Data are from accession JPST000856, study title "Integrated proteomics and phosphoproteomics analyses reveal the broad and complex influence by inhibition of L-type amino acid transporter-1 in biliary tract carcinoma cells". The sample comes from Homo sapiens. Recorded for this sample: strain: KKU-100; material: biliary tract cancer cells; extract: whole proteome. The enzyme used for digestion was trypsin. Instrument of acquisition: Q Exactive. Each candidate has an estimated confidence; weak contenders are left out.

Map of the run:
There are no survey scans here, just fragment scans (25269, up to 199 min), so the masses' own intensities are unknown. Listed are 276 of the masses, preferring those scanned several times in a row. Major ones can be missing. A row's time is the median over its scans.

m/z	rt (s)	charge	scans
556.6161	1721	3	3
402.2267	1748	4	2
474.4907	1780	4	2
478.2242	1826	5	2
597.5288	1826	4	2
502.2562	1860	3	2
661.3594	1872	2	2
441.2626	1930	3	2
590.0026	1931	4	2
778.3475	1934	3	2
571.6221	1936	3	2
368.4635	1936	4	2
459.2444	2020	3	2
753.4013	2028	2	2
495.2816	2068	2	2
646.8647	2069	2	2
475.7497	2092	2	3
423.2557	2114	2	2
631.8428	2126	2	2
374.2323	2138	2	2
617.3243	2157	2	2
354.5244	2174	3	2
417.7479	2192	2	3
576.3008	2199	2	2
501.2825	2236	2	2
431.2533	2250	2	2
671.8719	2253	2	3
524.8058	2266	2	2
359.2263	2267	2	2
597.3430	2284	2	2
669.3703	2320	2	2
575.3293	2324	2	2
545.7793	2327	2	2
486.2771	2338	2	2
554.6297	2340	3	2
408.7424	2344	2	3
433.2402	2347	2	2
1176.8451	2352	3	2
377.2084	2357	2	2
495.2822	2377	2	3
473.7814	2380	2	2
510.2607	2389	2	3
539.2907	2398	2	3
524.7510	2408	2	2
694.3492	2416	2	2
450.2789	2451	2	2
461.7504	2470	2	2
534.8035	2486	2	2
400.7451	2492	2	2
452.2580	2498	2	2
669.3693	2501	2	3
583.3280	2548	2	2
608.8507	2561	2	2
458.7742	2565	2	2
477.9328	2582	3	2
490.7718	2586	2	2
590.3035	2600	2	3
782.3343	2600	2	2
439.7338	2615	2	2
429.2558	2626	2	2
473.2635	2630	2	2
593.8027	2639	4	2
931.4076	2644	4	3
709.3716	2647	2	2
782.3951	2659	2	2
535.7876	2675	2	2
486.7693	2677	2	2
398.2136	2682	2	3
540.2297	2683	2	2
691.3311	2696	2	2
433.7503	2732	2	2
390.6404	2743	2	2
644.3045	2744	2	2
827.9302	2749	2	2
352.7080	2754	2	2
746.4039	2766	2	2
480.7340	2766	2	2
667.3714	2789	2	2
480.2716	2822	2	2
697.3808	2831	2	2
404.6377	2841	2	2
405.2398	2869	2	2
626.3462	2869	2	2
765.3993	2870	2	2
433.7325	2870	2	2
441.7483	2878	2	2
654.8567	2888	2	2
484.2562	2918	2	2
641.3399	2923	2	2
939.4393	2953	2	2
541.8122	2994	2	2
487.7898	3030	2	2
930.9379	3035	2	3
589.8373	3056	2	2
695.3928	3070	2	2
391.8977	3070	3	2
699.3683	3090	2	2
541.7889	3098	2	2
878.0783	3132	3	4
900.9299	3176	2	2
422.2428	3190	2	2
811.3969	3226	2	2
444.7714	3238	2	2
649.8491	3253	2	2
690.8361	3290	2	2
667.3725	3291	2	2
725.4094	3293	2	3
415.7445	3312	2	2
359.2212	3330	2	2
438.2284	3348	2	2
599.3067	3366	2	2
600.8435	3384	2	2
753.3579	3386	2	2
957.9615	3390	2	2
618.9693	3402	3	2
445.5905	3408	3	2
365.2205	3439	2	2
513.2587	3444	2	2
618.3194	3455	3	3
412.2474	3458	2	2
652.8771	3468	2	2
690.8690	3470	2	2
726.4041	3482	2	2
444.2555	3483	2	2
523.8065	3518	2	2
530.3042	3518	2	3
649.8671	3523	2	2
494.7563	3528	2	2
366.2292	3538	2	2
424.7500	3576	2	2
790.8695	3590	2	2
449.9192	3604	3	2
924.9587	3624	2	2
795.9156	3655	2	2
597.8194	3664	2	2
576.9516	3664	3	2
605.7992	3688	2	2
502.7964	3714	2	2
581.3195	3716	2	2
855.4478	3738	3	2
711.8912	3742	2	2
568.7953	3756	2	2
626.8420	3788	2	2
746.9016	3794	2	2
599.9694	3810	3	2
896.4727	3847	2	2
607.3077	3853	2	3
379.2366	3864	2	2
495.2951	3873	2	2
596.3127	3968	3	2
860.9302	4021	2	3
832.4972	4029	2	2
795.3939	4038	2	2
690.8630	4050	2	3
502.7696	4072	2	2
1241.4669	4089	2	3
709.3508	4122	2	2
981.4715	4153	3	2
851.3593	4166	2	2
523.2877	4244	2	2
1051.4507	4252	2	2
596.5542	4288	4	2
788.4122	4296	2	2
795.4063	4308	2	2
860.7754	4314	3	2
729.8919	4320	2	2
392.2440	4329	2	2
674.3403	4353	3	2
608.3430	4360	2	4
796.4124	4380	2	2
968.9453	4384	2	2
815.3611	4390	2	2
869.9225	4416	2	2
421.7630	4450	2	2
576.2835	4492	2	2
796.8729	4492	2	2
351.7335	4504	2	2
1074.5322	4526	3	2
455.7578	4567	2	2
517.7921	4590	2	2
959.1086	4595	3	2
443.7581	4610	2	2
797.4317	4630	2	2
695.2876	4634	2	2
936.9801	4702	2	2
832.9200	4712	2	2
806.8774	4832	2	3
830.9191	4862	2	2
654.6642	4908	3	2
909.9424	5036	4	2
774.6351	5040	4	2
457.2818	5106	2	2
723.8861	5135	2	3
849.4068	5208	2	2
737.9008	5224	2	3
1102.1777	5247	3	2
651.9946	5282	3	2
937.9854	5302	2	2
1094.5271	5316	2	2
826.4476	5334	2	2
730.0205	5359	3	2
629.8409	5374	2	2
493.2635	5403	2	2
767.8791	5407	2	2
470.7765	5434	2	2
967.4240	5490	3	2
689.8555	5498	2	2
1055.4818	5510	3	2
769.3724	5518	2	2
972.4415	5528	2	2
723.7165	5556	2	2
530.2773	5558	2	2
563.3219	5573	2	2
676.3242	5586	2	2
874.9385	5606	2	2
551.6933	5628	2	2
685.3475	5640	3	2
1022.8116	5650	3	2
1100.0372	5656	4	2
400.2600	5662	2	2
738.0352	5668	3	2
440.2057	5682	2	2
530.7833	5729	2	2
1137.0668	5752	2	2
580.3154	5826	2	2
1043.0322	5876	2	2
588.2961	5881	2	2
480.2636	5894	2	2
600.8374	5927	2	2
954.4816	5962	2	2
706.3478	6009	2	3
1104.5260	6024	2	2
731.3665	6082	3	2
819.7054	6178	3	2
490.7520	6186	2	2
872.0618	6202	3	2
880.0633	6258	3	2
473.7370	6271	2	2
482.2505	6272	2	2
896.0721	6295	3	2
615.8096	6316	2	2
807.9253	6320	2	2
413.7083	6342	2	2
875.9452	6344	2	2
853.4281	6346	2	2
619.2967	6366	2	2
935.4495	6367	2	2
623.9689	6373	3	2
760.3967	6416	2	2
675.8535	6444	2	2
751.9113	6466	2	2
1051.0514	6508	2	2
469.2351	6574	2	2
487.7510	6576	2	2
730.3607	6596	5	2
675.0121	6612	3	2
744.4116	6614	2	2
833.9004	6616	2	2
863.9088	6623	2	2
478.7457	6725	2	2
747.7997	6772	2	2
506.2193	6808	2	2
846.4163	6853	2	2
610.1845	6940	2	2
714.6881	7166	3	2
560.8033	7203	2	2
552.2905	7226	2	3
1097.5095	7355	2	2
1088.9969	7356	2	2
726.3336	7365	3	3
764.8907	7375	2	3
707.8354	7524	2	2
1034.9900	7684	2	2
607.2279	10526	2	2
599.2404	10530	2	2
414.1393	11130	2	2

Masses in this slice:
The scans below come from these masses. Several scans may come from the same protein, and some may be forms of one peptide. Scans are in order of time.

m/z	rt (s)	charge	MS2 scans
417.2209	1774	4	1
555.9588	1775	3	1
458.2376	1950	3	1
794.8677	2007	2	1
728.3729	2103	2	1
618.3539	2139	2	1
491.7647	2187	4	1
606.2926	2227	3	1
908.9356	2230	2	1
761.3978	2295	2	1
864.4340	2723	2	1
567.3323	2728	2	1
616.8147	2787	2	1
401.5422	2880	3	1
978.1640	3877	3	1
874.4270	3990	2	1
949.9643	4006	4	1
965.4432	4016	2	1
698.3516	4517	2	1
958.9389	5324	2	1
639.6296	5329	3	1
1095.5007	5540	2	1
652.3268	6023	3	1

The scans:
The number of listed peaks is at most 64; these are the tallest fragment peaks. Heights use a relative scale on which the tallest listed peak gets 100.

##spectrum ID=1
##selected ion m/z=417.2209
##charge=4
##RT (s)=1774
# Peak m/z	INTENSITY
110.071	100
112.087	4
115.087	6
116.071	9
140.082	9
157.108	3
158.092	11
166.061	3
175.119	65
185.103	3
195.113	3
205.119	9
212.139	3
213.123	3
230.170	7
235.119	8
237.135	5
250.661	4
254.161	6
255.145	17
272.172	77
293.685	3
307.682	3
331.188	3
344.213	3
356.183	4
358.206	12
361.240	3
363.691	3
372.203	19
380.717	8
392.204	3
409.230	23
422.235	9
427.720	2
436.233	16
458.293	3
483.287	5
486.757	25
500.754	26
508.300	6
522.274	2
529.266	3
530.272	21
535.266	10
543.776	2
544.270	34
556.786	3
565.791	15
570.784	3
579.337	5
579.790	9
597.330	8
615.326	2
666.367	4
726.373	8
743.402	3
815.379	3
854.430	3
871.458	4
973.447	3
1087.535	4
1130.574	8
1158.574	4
Top hit: [+229.1629]-NRNEQESAVHPR
Assignment confidence: high, 99%
From: Drebrin-like protein (DBNL, Q9UJU6)
Ions assigned: 110.071 immonium H, 272.172 y2, 175.119 y1, 544.270 b7²⁺, 500.754 b6²⁺, 409.230 y3, 372.203 b4²⁺, 255.145 y2-NH3, 436.233 b5²⁺, 158.092 y1-NH3, 535.266 b7-H2O²⁺, 579.790 b8²⁺, 205.119 y3²⁺, 597.330 b3-NH3, 235.119 int HP, 1130.574 a8, 726.373 b4-NH3, 230.170 whole tag, 254.161 y2-H2O, 508.300 y4, 483.287 b2-NH3, 237.135 int VH, 579.337 y5, 112.087 immonium R-NH3, 250.661 b2²⁺, 666.367 y6, 1087.535 b7, 871.458 b5, 1158.574 b8, 344.213 b1, 570.784 b8-H2O²⁺, 307.682 b3²⁺, 743.402 b4, 392.204 y3-NH3, 854.430 b5-NH3, 157.108 y1-H2O, 363.691 b4-NH3²⁺, 427.720 b5-NH3²⁺

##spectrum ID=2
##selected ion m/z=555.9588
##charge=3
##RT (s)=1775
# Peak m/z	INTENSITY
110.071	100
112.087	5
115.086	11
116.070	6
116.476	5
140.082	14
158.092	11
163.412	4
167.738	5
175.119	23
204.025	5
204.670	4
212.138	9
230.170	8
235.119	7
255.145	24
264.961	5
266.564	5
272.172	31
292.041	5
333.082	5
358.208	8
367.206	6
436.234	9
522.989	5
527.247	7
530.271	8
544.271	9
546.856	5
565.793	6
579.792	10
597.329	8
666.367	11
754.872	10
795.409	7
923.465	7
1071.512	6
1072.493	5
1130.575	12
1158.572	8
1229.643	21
Same neutral mass as scan 1, in a different charge state and at about the same time. Shared peaks include scan 1's b5²⁺, b7²⁺, b8, b8²⁺, y1, y2 and y6.
Top hit: [+229.1629]-NRNEQESAVHPR
Assignment confidence: high, 99%
From: Drebrin-like protein (DBNL, Q9UJU6)
Ions assigned: 110.071 immonium H, 272.172 y2, 255.145 y2-NH3, 175.119 y1, 1130.575 a8, 158.092 y1-NH3, 666.367 y6, 579.792 b8²⁺, 544.271 b7²⁺, 436.234 b5²⁺, 597.329 b3-NH3, 1158.572 b8, 230.170 whole tag, 795.409 y7, 235.119 int HP, 923.465 y8, 112.087 immonium R-NH3

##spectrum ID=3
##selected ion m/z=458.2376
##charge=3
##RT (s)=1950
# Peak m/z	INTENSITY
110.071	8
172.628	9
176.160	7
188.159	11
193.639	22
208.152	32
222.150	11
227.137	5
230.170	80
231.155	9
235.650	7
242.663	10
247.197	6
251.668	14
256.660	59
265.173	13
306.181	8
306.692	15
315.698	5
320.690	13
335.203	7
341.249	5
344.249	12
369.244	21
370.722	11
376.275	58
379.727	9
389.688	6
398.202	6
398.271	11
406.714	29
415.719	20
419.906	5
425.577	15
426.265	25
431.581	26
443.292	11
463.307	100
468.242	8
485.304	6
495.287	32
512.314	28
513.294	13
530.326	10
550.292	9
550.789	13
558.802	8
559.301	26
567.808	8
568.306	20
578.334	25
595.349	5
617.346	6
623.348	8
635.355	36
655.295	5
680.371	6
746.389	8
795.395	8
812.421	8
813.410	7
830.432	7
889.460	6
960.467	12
Top hit: [+229.1629]-RGS[+79.9663]QGDSK[+229.1629]
Assignment confidence: high, 99%
From: PDZ and LIM domain protein 5 (PDLIM5, Q96HC4)
Ions assigned: 463.307 y2, 230.170 whole tag, 256.660 b3-H3PO4²⁺, 376.275 y1, 635.355 y4, 406.714 b6-H3PO4²⁺, 512.314 b3-H3PO4, 426.265 b2-NH3, 578.334 y3, 193.639 b1²⁺, 425.577 p-H3PO4³⁺, 320.690 b4-H3PO4²⁺, 443.292 b2, 222.150 b2²⁺, 812.421 b6-H3PO4, 746.389 y5-NH3, 617.346 y4-H2O, 889.460 y7-H3PO4

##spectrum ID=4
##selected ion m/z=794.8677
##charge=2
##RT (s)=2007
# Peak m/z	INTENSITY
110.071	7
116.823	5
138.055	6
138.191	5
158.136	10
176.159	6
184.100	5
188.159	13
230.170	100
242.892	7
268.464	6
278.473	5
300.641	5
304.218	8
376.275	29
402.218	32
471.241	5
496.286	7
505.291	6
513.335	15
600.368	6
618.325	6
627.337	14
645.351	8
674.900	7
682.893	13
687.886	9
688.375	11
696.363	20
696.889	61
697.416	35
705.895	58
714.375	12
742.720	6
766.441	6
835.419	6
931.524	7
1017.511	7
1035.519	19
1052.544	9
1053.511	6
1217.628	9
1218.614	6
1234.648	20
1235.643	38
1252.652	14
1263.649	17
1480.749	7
Top hit: [+229.1629]-GDS[+79.9663]RS[+79.9663]PSHK[+229.1629]
Assignment confidence: high, 98%
From: Serine/arginine repetitive matrix protein 2 (SRRM2, Q9UQ35)
Ions assigned: 230.170 whole tag, 697.416 y4, 402.218 b2, 376.275 y1, 513.335 y2, 627.337 b4-H3PO4, 110.071 immonium H, 600.368 y3, 766.441 y5-H3PO4, 471.241 b3-H3PO4

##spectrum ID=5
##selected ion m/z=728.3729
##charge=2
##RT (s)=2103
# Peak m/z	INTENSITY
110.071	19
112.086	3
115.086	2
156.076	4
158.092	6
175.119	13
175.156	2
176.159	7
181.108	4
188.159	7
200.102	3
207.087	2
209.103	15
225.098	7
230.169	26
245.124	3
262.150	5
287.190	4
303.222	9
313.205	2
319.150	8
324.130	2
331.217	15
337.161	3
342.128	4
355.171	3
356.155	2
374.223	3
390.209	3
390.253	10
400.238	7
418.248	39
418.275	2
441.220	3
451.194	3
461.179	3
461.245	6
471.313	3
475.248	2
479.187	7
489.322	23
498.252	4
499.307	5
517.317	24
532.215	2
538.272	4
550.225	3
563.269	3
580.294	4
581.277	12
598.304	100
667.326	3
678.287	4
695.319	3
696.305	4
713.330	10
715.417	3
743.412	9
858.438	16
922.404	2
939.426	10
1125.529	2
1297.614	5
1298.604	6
Top hit: [+229.1629]-TSVPEN[+0.9840]HAQSR
Assignment confidence: high, 99%
From: Serine/arginine repetitive matrix protein 2 (SRRM2, Q9UQ35)
Ions assigned: 598.304 y5, 418.248 b2, 230.169 whole tag, 517.317 b3, 489.322 a3, 110.071 immonium H, 858.438 b6, 331.217 b1, 209.103 int HA, 175.119 y1, 581.277 y5-NH3, 390.253 a2, 713.330 y6, 939.426 y8, 303.222 a1, 743.412 b5, 400.238 b2-H2O, 479.187 int PEN[+0.9840]H, 461.245 y4, 158.092 y1-NH3, 499.307 b3-H2O, 262.150 y2, 580.294 y5-H2O, 678.287 int PEN[+0.9840]HAQ, 181.108 int HA-CO, 342.128 int PEN[+0.9840], 498.252 b7²⁺, 696.305 y6-NH3, 245.124 y2-NH3, 337.161 int HAQ, 563.269 y10²⁺, 550.225 int PEN[+0.9840]HA, 390.209 y3, 695.319 y6-H2O, 112.086 immonium R-NH3, 200.102 int AQ, 715.417 a5, 922.404 y8-NH3, 324.130 int N[+0.9840]HA, 1125.529 y10

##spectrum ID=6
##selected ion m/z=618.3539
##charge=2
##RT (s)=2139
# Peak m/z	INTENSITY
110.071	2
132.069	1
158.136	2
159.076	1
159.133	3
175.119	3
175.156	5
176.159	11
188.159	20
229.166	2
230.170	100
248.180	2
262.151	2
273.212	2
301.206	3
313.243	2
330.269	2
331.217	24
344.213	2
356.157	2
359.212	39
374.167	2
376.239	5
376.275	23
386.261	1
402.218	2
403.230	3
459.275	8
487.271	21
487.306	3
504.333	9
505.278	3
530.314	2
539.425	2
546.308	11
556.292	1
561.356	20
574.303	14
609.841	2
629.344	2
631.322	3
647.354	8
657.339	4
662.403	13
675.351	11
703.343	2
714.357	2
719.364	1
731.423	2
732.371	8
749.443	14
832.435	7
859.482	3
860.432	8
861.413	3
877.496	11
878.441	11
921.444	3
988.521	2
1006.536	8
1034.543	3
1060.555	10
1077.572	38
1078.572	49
Top hit: [+229.1629]-EQSTGQK[+229.1629]
Assignment confidence: high, 99%
From: Hypoxia up-regulated protein 1 (HYOU1, Q9Y4L1)
Ions assigned: 230.170 whole tag, 359.212 b1, 331.217 a1, 376.275 y1, 487.271 b2, 561.356 y3, 574.303 b3, 662.403 y4, 546.308 a3, 675.351 b4, 877.496 y6, 504.333 y2, 732.371 b5, 459.275 a2, 647.354 a4, 860.432 b6, 832.435 a6, 657.339 b4-H2O, 859.482 y6-H2O, 487.306 y2-NH3, 609.841 p-NH3²⁺, 714.357 b5-H2O, 374.167 int QSTG, 731.423 y5-H2O, 159.076 int TG, 556.292 b3-H2O

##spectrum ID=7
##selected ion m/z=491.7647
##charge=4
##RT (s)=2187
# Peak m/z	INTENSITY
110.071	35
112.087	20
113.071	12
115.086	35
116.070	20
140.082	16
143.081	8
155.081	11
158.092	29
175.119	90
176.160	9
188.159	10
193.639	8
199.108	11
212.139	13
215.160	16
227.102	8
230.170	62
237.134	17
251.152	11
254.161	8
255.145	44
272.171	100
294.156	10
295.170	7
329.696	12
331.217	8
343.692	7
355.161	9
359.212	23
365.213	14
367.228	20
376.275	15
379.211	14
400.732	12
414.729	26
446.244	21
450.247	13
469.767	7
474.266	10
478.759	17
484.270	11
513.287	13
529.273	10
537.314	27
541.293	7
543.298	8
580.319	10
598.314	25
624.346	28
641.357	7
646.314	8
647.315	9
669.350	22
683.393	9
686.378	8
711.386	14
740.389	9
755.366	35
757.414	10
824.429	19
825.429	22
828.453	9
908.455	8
Top hit: [+229.1629]-RDGGAAAAGPRPEQEPR
Assignment confidence: fairly high, 90%
From: E3 ubiquitin-protein ligase RNF169 (RNF169, Q8NCN4)
Ions assigned: 272.171 y2, 175.119 y1, 230.170 whole tag, 255.145 y2-NH3, 115.086 int AA-CO, 755.366 y6, 158.092 y1-NH3, 414.729 b7²⁺, 598.314 b4-NH3, 669.350 b5-NH3, 112.087 immonium R-NH3, 478.759 b9²⁺, 379.211 b6²⁺, 450.247 b8²⁺, 155.081 int GP, 251.152 b2²⁺, 199.108 int PE-CO, 484.270 b2-NH3, 757.414 b6, 529.273 y4, 740.389 b6-NH3, 355.161 int PEQ, 828.453 b7, 686.378 b5, 193.639 b1²⁺, 254.161 y2-H2O, 143.081 int AA, 227.102 int PE, 541.293 b3-NH3, 343.692 b5²⁺

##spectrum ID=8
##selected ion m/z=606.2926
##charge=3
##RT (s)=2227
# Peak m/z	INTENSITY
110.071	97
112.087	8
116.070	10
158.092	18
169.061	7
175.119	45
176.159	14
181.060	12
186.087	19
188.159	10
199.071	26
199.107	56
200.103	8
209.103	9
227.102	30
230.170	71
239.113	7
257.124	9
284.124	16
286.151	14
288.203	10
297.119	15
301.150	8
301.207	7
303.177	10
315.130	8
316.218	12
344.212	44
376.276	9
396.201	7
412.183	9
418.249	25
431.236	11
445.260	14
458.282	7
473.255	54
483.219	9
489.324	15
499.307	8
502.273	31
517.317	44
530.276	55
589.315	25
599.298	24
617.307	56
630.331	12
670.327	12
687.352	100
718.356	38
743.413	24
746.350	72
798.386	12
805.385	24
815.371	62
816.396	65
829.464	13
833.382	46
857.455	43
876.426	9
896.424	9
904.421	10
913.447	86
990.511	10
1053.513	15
Top hit: [+229.1629]-NEGSESAPEGQAQQR
Assignment confidence: high, 99%
From: Y-box-binding protein 1 (YBX1, P67809)
Ions assigned: 687.352 y6, 913.447 y8, 746.350 b5, 230.170 whole tag, 816.396 y7, 815.371 b6-H2O, 617.307 b4, 199.107 int PE-CO, 530.276 b3, 473.255 b2, 833.382 b6, 175.119 y1, 344.212 b1, 718.356 a5, 502.273 y4, 227.102 int PE, 589.315 a4, 599.298 b4-H2O, 805.385 a6, 186.087 int GQ, 158.092 y1-NH3, 284.124 int PEG, 297.119 int EGQ-H2O, 1053.513 y10-H2O, 286.151 y2-NH3, 445.260 a2, 798.386 y7-H2O, 670.327 y6-NH3, 630.331 y5, 316.218 a1, 431.236 y3, 303.177 y2, 904.421 b7, 896.424 y8-NH3, 257.124 int QQ, 876.426 a7, 412.183 int PEGQ, 483.219 int PEGQA, 315.130 int EGQ, 200.103 int QA, 112.087 immonium R-NH3

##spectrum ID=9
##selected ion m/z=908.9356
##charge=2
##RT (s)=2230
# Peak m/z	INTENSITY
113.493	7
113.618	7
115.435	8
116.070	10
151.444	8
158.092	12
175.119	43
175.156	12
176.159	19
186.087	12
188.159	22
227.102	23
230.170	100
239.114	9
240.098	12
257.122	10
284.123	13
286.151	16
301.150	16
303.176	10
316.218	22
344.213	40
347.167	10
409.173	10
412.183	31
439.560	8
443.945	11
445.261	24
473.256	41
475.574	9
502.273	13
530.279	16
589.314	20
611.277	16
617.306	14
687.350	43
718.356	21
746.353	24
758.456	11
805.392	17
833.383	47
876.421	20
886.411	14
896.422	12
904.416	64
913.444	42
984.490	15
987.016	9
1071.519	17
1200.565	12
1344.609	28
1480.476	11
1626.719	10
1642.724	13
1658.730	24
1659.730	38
The same neutral mass as scan 8, in a different charge state and at about the same time. Recurring here: that scan's b5, b6, b7, y1, y2, y4, y6 and y8.
Top hit: [+229.1629]-NEGSESAPEGQAQQR
Assignment confidence: high, 99%
From: Y-box-binding protein 1 (YBX1, P67809)
Ions assigned: 230.170 whole tag, 904.416 b7, 833.383 b6, 175.119 y1, 687.350 y6, 913.444 y8, 473.256 b2, 344.213 b1, 412.183 int PEGQ, 1344.609 y13, 445.261 a2, 746.353 b5, 227.102 int PE, 316.218 a1, 718.356 a5, 876.421 a7, 589.314 a4, 1071.519 y10, 805.392 a6, 286.151 y2-NH3, 530.279 b3, 611.277 int PEGQAQ, 984.490 y9, 886.411 b7-H2O, 617.306 b4, 502.273 y4, 1642.724 b14, 284.123 int PEG, 186.087 int GQ, 1200.565 y11, 158.092 y1-NH3, 896.422 y8-NH3, 257.122 int QQ, 303.176 y2

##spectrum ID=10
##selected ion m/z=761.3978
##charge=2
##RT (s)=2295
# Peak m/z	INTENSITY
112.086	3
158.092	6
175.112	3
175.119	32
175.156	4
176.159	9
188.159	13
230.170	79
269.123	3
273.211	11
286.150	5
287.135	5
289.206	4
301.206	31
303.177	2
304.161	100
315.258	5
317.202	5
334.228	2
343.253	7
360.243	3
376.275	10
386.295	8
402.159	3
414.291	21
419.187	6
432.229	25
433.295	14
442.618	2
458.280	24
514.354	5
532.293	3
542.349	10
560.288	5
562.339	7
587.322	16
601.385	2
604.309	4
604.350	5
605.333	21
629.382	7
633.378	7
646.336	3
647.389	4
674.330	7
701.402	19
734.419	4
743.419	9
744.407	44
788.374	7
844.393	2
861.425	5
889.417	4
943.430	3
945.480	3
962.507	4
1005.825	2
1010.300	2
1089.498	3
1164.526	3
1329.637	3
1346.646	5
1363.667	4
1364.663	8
Top hit: [+229.1629]-SDQNNTAEGK[+229.1629]
Assignment confidence: high, 99%
From: THUMP domain-containing protein 1 (THUMPD1, Q9NXG2)
Ions assigned: 230.170 whole tag, 432.229 b2, 433.295 y2, 376.275 y1, 788.374 b5, 562.339 y3, 633.378 y4, 674.330 b4, 317.202 b1, 861.425 a6, 560.288 b3, 889.417 b6, 289.206 a1, 734.419 y5, 962.507 y7, 1089.498 b8, 943.430 b7-NH3, 532.293 a3, 945.480 y7-NH3, 646.336 a4

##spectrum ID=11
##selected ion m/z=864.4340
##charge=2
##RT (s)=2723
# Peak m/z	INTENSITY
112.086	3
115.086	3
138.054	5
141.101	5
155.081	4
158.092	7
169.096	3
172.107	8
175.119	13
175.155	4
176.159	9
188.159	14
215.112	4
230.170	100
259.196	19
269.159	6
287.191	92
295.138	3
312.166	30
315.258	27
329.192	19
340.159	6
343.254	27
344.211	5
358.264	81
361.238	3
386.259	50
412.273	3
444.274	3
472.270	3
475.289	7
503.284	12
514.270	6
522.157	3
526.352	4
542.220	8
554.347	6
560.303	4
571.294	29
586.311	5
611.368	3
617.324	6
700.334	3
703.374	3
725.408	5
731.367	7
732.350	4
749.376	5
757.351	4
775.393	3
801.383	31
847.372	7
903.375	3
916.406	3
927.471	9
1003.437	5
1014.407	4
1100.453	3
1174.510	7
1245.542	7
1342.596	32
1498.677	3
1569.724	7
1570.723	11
Top hit: [+229.1629]-GVPAGNSDTEGGQPGR
Assignment confidence: fairly high, 90%
From: Apoptotic chromatin condensation inducer in the nucleus (ACIN1, Q9UKV3)
Ions assigned: 230.170 whole tag, 287.191 b1, 358.264 a2, 386.259 b2, 1342.596 y14, 801.383 y8, 312.166 y3-NH3, 571.294 y6, 329.192 y3, 259.196 a1, 175.119 y1, 927.471 b8, 542.220 int PAGNSD, 1245.542 y13, 1174.510 y12, 158.092 y1-NH3, 554.347 b4, 340.159 int PAGN, 514.270 y5, 141.101 int PA-CO, 1003.437 y10, 725.408 b6, 215.112 y2-NH3, 155.081 int PG, 526.352 a4, 700.334 y7, 169.096 int PA, 611.368 b5, 112.086 immonium R-NH3, 1100.453 y11-NH3, 916.406 y9

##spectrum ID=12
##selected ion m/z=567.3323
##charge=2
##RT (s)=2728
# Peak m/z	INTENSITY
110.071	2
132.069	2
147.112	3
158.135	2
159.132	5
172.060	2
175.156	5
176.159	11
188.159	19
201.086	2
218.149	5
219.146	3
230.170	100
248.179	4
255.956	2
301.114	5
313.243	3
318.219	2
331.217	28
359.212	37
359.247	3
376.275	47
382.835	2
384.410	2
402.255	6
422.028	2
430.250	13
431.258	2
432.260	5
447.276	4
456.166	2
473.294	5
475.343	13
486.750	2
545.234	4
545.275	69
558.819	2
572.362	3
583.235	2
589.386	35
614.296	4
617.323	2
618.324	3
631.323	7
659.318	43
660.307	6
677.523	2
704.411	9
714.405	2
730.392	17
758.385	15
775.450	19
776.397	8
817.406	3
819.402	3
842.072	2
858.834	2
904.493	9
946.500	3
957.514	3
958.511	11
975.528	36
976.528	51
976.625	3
Top hit: unassigned

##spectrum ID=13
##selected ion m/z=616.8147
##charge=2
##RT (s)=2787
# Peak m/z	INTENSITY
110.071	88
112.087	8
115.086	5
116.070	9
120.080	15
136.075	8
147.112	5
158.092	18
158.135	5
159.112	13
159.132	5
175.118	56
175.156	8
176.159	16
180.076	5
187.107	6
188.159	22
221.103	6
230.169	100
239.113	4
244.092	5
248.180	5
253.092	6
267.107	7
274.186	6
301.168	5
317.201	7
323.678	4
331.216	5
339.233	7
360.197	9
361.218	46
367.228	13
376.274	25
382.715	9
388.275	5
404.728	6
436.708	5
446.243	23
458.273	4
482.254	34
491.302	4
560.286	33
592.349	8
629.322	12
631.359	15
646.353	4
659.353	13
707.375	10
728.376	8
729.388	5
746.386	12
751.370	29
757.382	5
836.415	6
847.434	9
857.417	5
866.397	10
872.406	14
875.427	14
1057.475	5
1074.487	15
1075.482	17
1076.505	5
Top hit: [+229.1629]-HDFQDSVR
Assignment confidence: high, 99%
From: Integrin alpha-1 (ITGA1, P56199)
Ions assigned: 230.169 whole tag, 110.071 immonium H, 175.118 y1, 361.218 y3, 482.254 b2, 751.370 y6, 158.092 y1-NH3, 120.080 immonium F, 872.406 b5, 367.228 b1, 629.322 b3, 866.397 y7, 112.087 immonium R-NH3, 339.233 a1, 274.186 y2, 757.382 b4, 729.388 a4, 436.708 b5²⁺

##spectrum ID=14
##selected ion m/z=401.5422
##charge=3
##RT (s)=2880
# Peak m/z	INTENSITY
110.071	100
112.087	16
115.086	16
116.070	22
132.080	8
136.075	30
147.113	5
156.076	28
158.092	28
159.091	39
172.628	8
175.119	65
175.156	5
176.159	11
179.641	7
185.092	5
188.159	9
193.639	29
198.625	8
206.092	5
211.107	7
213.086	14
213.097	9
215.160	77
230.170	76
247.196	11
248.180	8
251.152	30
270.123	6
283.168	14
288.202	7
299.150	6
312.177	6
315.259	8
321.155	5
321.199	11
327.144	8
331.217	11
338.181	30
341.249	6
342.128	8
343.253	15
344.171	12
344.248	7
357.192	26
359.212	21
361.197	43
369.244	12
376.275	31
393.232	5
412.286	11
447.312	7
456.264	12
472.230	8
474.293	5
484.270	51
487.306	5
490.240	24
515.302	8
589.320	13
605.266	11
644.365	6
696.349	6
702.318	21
Top hit: [+229.1629]-RDPDEWR
Assignment confidence: high, 99%
From: Vesicle transport protein USE1 (USE1, Q9NZ43)
Ions assigned: 230.170 whole tag, 175.119 y1, 484.270 b2-NH3, 361.197 y2, 159.091 immonium W, 251.152 b2²⁺, 193.639 b1²⁺, 158.092 y1-NH3, 357.192 b4²⁺, 490.240 y3, 702.318 y5, 112.087 immonium R-NH3, 344.171 y2-NH3, 605.266 y4, 342.128 int PDE, 472.230 y3-H2O, 696.349 b4-NH3

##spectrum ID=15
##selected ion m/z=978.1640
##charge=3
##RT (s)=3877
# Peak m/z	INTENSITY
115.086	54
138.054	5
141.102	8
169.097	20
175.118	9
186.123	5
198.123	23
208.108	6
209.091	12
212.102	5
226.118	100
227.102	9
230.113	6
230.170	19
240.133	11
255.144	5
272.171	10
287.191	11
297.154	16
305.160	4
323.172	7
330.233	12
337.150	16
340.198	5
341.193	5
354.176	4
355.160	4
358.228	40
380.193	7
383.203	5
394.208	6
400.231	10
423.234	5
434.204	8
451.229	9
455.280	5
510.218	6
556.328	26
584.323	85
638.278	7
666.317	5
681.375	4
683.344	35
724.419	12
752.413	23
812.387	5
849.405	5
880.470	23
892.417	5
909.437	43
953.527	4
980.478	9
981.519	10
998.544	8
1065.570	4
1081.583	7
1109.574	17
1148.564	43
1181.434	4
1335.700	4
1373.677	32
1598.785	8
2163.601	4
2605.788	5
Top hit: [+229.1629]-GAPEPAQTQPQPQPQPAAPEGPEQPR
Assignment confidence: high, 99%
From: Protein MMP24OS (MMP24OS, A0A0U1RRL7)
Ions assigned: 226.118 int QP, 584.323 b4, 1148.564 y11, 909.437 y8, 358.228 b2, 683.344 y6, 1373.677 y13, 556.328 a4, 752.413 b6, 880.470 b7, 198.123 int QP-CO, 169.097 int AP, 230.170 whole tag, 1109.574 b9, 297.154 int PAQ, 337.150 int PEQ-H2O, 330.233 a2, 209.091 int PE-H2O, 724.419 a6, 287.191 b1, 240.133 int PAA, 400.231 y3, 272.171 y2, 981.519 b8, 451.229 int QPQP, 980.478 y9, 175.118 y1, 227.102 int PE, 141.102 int AP-CO, 1598.785 y15, 1081.583 a9, 323.172 int PQP, 638.278 int PEGPEQ, 394.208 int PQPA, 230.113 int QT, 510.218 int PEGPE, 255.144 y2-NH3, 455.280 b3, 212.102 int QT-H2O, 892.417 y8-NH3, 666.317 y6-NH3, 383.203 y3-NH3, 812.387 y7, 953.527 a8, 354.176 int QPQ, 355.160 int PEQ, 681.375 b5

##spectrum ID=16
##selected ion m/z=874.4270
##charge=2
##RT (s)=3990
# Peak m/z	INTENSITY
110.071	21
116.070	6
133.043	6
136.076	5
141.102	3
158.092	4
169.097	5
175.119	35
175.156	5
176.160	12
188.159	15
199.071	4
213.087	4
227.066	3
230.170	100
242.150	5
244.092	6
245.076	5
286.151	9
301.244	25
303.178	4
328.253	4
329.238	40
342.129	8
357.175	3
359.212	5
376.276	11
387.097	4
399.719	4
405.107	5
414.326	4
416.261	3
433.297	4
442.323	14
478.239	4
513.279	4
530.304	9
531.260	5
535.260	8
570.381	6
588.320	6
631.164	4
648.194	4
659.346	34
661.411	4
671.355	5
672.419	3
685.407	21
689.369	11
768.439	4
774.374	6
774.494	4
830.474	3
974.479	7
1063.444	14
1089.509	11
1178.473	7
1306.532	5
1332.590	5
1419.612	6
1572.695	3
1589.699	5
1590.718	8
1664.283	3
Top hit: [+229.1629]-VIQDC[+57.0215]EDENIQR
Assignment confidence: high, 99%
From: Integrin alpha-1 (ITGA1, P56199)
Ions assigned: 230.170 whole tag, 329.238 b1, 175.119 y1, 659.346 y5, 301.244 a1, 685.407 b4, 442.323 b2, 1063.444 y8, 1089.509 b7, 530.304 y4, 286.151 y2-NH3, 974.479 b6, 1178.473 y9, 774.374 y6, 244.092 int QD, 570.381 b3, 133.043 immonium C(cam), 1419.612 y11, 245.076 int ED, 405.107 int DC[+57.0215]E, 242.150 int IQ, 1306.532 y10, 1332.590 b9, 513.279 y4-NH3, 387.097 int DC[+57.0215]E-H2O, 158.092 y1-NH3, 303.178 y2, 414.326 a2, 357.175 int IQD, 227.066 int ED-H2O, 416.261 y3

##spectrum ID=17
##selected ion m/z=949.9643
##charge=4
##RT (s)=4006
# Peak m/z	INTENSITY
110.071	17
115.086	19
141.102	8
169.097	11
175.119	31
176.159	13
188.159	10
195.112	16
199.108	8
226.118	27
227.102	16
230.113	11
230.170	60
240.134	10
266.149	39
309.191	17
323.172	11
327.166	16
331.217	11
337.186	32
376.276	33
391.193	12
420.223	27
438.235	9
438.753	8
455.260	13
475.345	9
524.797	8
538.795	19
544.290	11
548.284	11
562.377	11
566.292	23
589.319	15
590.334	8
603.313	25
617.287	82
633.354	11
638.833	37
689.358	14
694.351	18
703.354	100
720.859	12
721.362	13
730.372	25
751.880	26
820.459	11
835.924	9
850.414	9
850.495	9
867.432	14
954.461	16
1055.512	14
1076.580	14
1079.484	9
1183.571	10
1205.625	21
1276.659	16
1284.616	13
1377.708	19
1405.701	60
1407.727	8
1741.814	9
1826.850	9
Top hit: [+229.1629]-K[+229.1629]C[+57.0215]EAEEAEPPAATQPQTSETQTSHLPESER
Assignment confidence: high, 99%
From: Apoptotic chromatin condensation inducer in the nucleus (ACIN1, Q9UKV3)
Ions assigned: 703.354 b8²⁺, 617.287 y5, 1405.701 b8, 230.170 whole tag, 266.149 int PPA, 638.833 b7²⁺, 337.186 int PPAA, 175.119 y1, 226.118 int QP, 751.880 b9²⁺, 603.313 b6²⁺, 730.372 y6, 566.292 int PPAATQ, 1205.625 b6, 538.795 b5²⁺, 1377.708 a8, 694.351 b8-H2O²⁺, 110.071 immonium H, 954.461 y8, 195.112 int PP, 227.102 int EP, 327.166 int TQP, 1276.659 b7, 867.432 y7, 1055.512 y9, 1076.580 b5, 1284.616 y11, 391.193 y3, 169.097 int PA, 230.113 int TQ, 1183.571 y10, 240.134 int PAA, 438.235 int PPAAT, 1826.850 y16, 835.924 b11²⁺, 438.753 b3²⁺, 199.108 int EP-CO, 141.102 int PA-CO

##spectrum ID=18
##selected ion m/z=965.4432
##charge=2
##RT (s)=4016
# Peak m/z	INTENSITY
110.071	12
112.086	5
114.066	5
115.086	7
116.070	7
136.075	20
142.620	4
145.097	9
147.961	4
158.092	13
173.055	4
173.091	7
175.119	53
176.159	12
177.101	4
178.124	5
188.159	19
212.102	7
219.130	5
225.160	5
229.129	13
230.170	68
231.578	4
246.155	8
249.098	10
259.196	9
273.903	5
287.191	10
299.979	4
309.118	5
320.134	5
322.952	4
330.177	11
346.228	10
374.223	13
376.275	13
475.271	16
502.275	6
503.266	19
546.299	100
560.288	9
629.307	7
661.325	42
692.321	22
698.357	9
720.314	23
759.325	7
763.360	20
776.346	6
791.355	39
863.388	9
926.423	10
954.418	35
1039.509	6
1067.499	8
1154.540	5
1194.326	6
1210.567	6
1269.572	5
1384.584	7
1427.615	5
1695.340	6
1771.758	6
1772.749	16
Top hit: [+229.1629]-GSEGC[+57.0215]AYLSDDGAATAR
Assignment confidence: high, 99%
From: C-type lectin domain family 2 member B (CLEC2B, Q92478)
Ions assigned: 546.299 y6, 230.170 whole tag, 175.119 y1, 661.325 y7, 791.355 b6, 954.418 b7, 720.314 b5, 692.321 a5, 136.075 immonium Y, 763.360 a6, 503.266 b3, 475.271 a3, 158.092 y1-NH3, 374.223 b2, 229.129 y2-NH3, 330.177 y3-NH3, 926.423 a7, 287.191 b1, 346.228 a2, 560.288 b4, 145.097 int AT-CO, 863.388 y9, 259.196 a1, 246.155 y2, 1067.499 b8, 1384.584 b11, 759.325 y8-NH3, 173.091 int AT, 1210.567 y12, 776.346 y8, 1039.509 a8, 1154.540 b9, 1427.615 y14, 112.086 immonium R-NH3, 173.055 int DG

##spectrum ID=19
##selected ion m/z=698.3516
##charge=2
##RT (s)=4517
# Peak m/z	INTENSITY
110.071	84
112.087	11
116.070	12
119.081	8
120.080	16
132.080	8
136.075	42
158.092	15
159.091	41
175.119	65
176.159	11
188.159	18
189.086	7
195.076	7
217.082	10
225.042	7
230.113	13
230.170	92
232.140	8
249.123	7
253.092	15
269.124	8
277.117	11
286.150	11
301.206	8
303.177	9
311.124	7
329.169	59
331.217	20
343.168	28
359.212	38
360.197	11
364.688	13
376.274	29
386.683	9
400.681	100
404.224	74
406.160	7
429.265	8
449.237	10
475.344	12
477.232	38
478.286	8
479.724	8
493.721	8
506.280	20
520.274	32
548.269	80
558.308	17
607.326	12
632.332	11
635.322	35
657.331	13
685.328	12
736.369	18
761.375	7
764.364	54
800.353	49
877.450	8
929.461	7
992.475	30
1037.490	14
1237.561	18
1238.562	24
Top hit: [+229.1629]-EFEELDTQR
Assignment confidence: high, 99%
From: Tyrosine-protein phosphatase non-receptor type 2 (PTPN2, P17706)
Ions assigned: 230.170 whole tag, 404.224 y3, 175.119 y1, 764.364 b4, 359.212 b1, 635.322 b3, 992.475 b6, 506.280 b2, 331.217 a1, 736.369 a4, 120.080 immonium F, 158.092 y1-NH3, 1037.490 y8, 607.326 a3, 632.332 y5, 112.087 immonium R-NH3, 286.150 y2-NH3, 303.177 y2, 877.450 b5, 478.286 a2, 406.160 int FEE, 761.375 y6

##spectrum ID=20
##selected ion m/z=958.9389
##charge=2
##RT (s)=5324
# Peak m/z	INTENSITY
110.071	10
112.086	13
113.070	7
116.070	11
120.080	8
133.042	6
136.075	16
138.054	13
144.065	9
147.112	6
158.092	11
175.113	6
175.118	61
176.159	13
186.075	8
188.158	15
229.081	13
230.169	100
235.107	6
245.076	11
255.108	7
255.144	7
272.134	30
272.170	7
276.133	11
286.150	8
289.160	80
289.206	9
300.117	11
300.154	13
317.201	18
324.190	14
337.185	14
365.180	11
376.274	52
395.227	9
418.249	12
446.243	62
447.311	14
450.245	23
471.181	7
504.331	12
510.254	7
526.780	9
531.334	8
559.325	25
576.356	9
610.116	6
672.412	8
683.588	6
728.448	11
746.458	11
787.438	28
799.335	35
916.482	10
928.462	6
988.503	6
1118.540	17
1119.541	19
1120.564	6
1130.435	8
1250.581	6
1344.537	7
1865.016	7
Top hit: [+229.1629]-SEILDESDMYTDNR
Assignment confidence: high, 99%
From: Metal transporter CNNM4 (CNNM4, Q6P4Q7)
Ions assigned: 230.169 whole tag, 289.160 y2, 446.243 b2, 175.118 y1, 799.335 y6, 272.134 y2-NH3, 787.438 b5, 559.325 b3, 1119.541 b8+i, 317.201 b1, 1118.540 b8, 136.075 immonium Y, 112.086 immonium R-NH3, 418.249 a2, 158.092 y1-NH3, 245.076 int DE, 916.482 b6, 289.206 a1, 531.334 a3, 1130.435 y9, 672.412 b4

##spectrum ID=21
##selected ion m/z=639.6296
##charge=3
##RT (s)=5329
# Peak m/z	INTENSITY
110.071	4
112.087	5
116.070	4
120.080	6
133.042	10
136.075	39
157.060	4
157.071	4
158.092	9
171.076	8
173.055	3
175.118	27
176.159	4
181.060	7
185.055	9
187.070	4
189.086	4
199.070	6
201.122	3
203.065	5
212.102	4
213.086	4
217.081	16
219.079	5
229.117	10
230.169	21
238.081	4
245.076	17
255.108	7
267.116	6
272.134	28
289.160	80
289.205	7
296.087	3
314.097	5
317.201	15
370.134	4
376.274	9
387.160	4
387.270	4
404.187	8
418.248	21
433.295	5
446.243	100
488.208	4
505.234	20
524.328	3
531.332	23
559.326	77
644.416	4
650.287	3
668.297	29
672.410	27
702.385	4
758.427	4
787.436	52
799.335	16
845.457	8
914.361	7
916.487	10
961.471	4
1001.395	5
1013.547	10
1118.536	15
The same neutral mass as scan 20, at another charge and at about the same time. Recurring here: scan 20's b3, b4, b5, b6, b8, y1, y2 and y6.
Top hit: [+229.1629]-SEILDESDMYTDNR
Assignment confidence: high, 99%
From: Metal transporter CNNM4 (CNNM4, Q6P4Q7)
Ions assigned: 446.243 b2, 289.160 y2, 559.326 b3, 787.436 b5, 136.075 immonium Y, 668.297 y5, 272.134 y2-NH3, 175.118 y1, 672.410 b4, 531.332 a3, 230.169 whole tag, 418.248 a2, 505.234 y4, 245.076 int DE, 217.081 int ES, 799.335 y6, 317.201 b1, 1118.536 b8, 229.117 int LD, 916.487 b6, 185.055 int SD-H2O, 158.092 y1-NH3, 404.187 y3, 914.361 y7, 289.205 a1, 199.070 int ES-H2O, 112.087 immonium R-NH3, 203.065 int SD, 1001.395 y8, 644.416 a4, 488.208 y4-NH3, 189.086 int ES-CO, 387.160 y3-NH3, 650.287 y5-H2O, 201.122 int LD-CO

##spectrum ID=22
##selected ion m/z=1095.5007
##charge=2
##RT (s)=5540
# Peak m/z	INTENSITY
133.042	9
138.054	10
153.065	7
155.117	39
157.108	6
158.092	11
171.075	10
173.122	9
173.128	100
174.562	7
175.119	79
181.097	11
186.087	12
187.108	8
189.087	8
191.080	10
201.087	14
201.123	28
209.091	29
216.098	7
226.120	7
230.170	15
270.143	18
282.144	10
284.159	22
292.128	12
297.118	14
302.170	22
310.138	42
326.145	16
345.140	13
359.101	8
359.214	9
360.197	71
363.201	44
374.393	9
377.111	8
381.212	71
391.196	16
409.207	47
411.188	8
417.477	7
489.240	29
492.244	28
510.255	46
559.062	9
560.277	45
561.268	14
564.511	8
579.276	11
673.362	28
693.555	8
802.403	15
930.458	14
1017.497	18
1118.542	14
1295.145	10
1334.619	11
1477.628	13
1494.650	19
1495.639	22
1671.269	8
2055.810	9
Top hit: [+229.1629]-VT[+79.9663]SVC[+57.0215]SETSQELAEGQR
Assignment confidence: fairly high, 90%
Also possible: [+229.1629]-VTS[+79.9663]VC[+57.0215]SETSQELAEGQR, very low, 5%
From: PDZ and LIM domain protein 5 (PDLIM5, Q96HC4)
Ions assigned (first sequence): 175.119 y1, 360.197 y3, 510.255 b2, 560.277 y5, 489.240 y4, 492.244 b2-H2O, 673.362 y6, 1494.650 y13, 1017.497 y9, 802.403 y7, 230.170 whole tag, 1118.542 y10, 930.458 y8, 345.140 int SQE, 1477.628 y13-NH3, 1334.619 y12, 158.092 y1-NH3, 579.276 b3-H2O, 133.042 immonium C(cam), 377.111 int C[+57.0215]SE, 359.101 int C[+57.0215]SE-H2O, 157.108 y1-H2O

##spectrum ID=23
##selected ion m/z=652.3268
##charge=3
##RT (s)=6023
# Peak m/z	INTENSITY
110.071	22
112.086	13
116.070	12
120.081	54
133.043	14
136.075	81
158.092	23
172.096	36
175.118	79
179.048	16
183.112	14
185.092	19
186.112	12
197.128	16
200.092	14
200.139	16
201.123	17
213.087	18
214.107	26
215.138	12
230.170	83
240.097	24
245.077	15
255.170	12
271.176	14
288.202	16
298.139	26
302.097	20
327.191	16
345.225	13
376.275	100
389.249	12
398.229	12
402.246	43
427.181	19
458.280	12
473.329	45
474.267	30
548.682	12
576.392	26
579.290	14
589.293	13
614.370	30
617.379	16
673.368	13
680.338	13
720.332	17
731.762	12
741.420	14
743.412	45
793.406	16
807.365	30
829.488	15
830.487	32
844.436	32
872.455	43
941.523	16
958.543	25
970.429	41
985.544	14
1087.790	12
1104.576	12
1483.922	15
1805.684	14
Top hit: not identified

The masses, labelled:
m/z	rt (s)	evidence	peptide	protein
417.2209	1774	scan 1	[+229.1629]-NRNEQESAVHPR	DBNL
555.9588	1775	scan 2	[+229.1629]-NRNEQESAVHPR	DBNL
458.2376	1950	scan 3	[+229.1629]-RGS[+79.9663]QGDSK[+229.1629]	PDLIM5
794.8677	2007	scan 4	[+229.1629]-GDS[+79.9663]RS[+79.9663]PSHK[+229.1629]	SRRM2
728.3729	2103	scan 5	[+229.1629]-TSVPEN[+0.9840]HAQSR	SRRM2
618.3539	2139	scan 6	[+229.1629]-EQSTGQK[+229.1629]	HYOU1
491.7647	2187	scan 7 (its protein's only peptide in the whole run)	[+229.1629]-RDGGAAAAGPRPEQEPR	RNF169 (rests on one peptide)
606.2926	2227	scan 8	[+229.1629]-NEGSESAPEGQAQQR	YBX1
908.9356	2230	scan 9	[+229.1629]-NEGSESAPEGQAQQR	YBX1
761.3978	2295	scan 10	[+229.1629]-SDQNNTAEGK[+229.1629]	THUMPD1
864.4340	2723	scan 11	[+229.1629]-GVPAGNSDTEGGQPGR	ACIN1
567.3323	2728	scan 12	unknown	-
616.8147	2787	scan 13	[+229.1629]-HDFQDSVR	ITGA1
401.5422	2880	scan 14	[+229.1629]-RDPDEWR	USE1
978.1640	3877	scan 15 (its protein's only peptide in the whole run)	[+229.1629]-GAPEPAQTQPQPQPQPAAPEGPEQPR	MMP24OS (rests on one peptide)
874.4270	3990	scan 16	[+229.1629]-VIQDC[+57.0215]EDENIQR	ITGA1
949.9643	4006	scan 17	[+229.1629]-K[+229.1629]C[+57.0215]EAEEAEPPAATQPQTSETQTSHLPESER	ACIN1
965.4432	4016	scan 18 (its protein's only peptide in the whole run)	[+229.1629]-GSEGC[+57.0215]AYLSDDGAATAR	CLEC2B (rests on one peptide)
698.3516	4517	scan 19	[+229.1629]-EFEELDTQR	PTPN2
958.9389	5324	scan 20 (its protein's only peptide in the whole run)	[+229.1629]-SEILDESDMYTDNR	CNNM4 (rests on one peptide)
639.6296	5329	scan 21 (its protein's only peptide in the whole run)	[+229.1629]-SEILDESDMYTDNR	CNNM4 (rests on one peptide)
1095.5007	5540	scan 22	[+229.1629]-VT[+79.9663]SVC[+57.0215]SETSQELAEGQR (site uncertain)	PDLIM5
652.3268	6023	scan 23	unknown	-

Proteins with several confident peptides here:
- Scans 3 and 22: 2 peptides of PDZ and LIM domain protein 5 (PDLIM5, Q96HC4). These scans cover residues 209-233 of its 596 residues.
- Scans 4 and 5: 2 peptides of Serine/arginine repetitive matrix protein 2 (SRRM2, Q9UQ35). These scans cover residues 2170-2180 and 2725-2733 of its 2752 residues.
- Scans 11 and 17: 2 peptides of Apoptotic chromatin condensation inducer in the nucleus (ACIN1, Q9UKV3). These scans cover residues 732-761 and 832-847 of its 1341 residues.
- Scans 13 and 16: 2 peptides of Integrin alpha-1 (ITGA1, P56199). These scans cover residues 293-304 and 767-774 of its 1179 residues.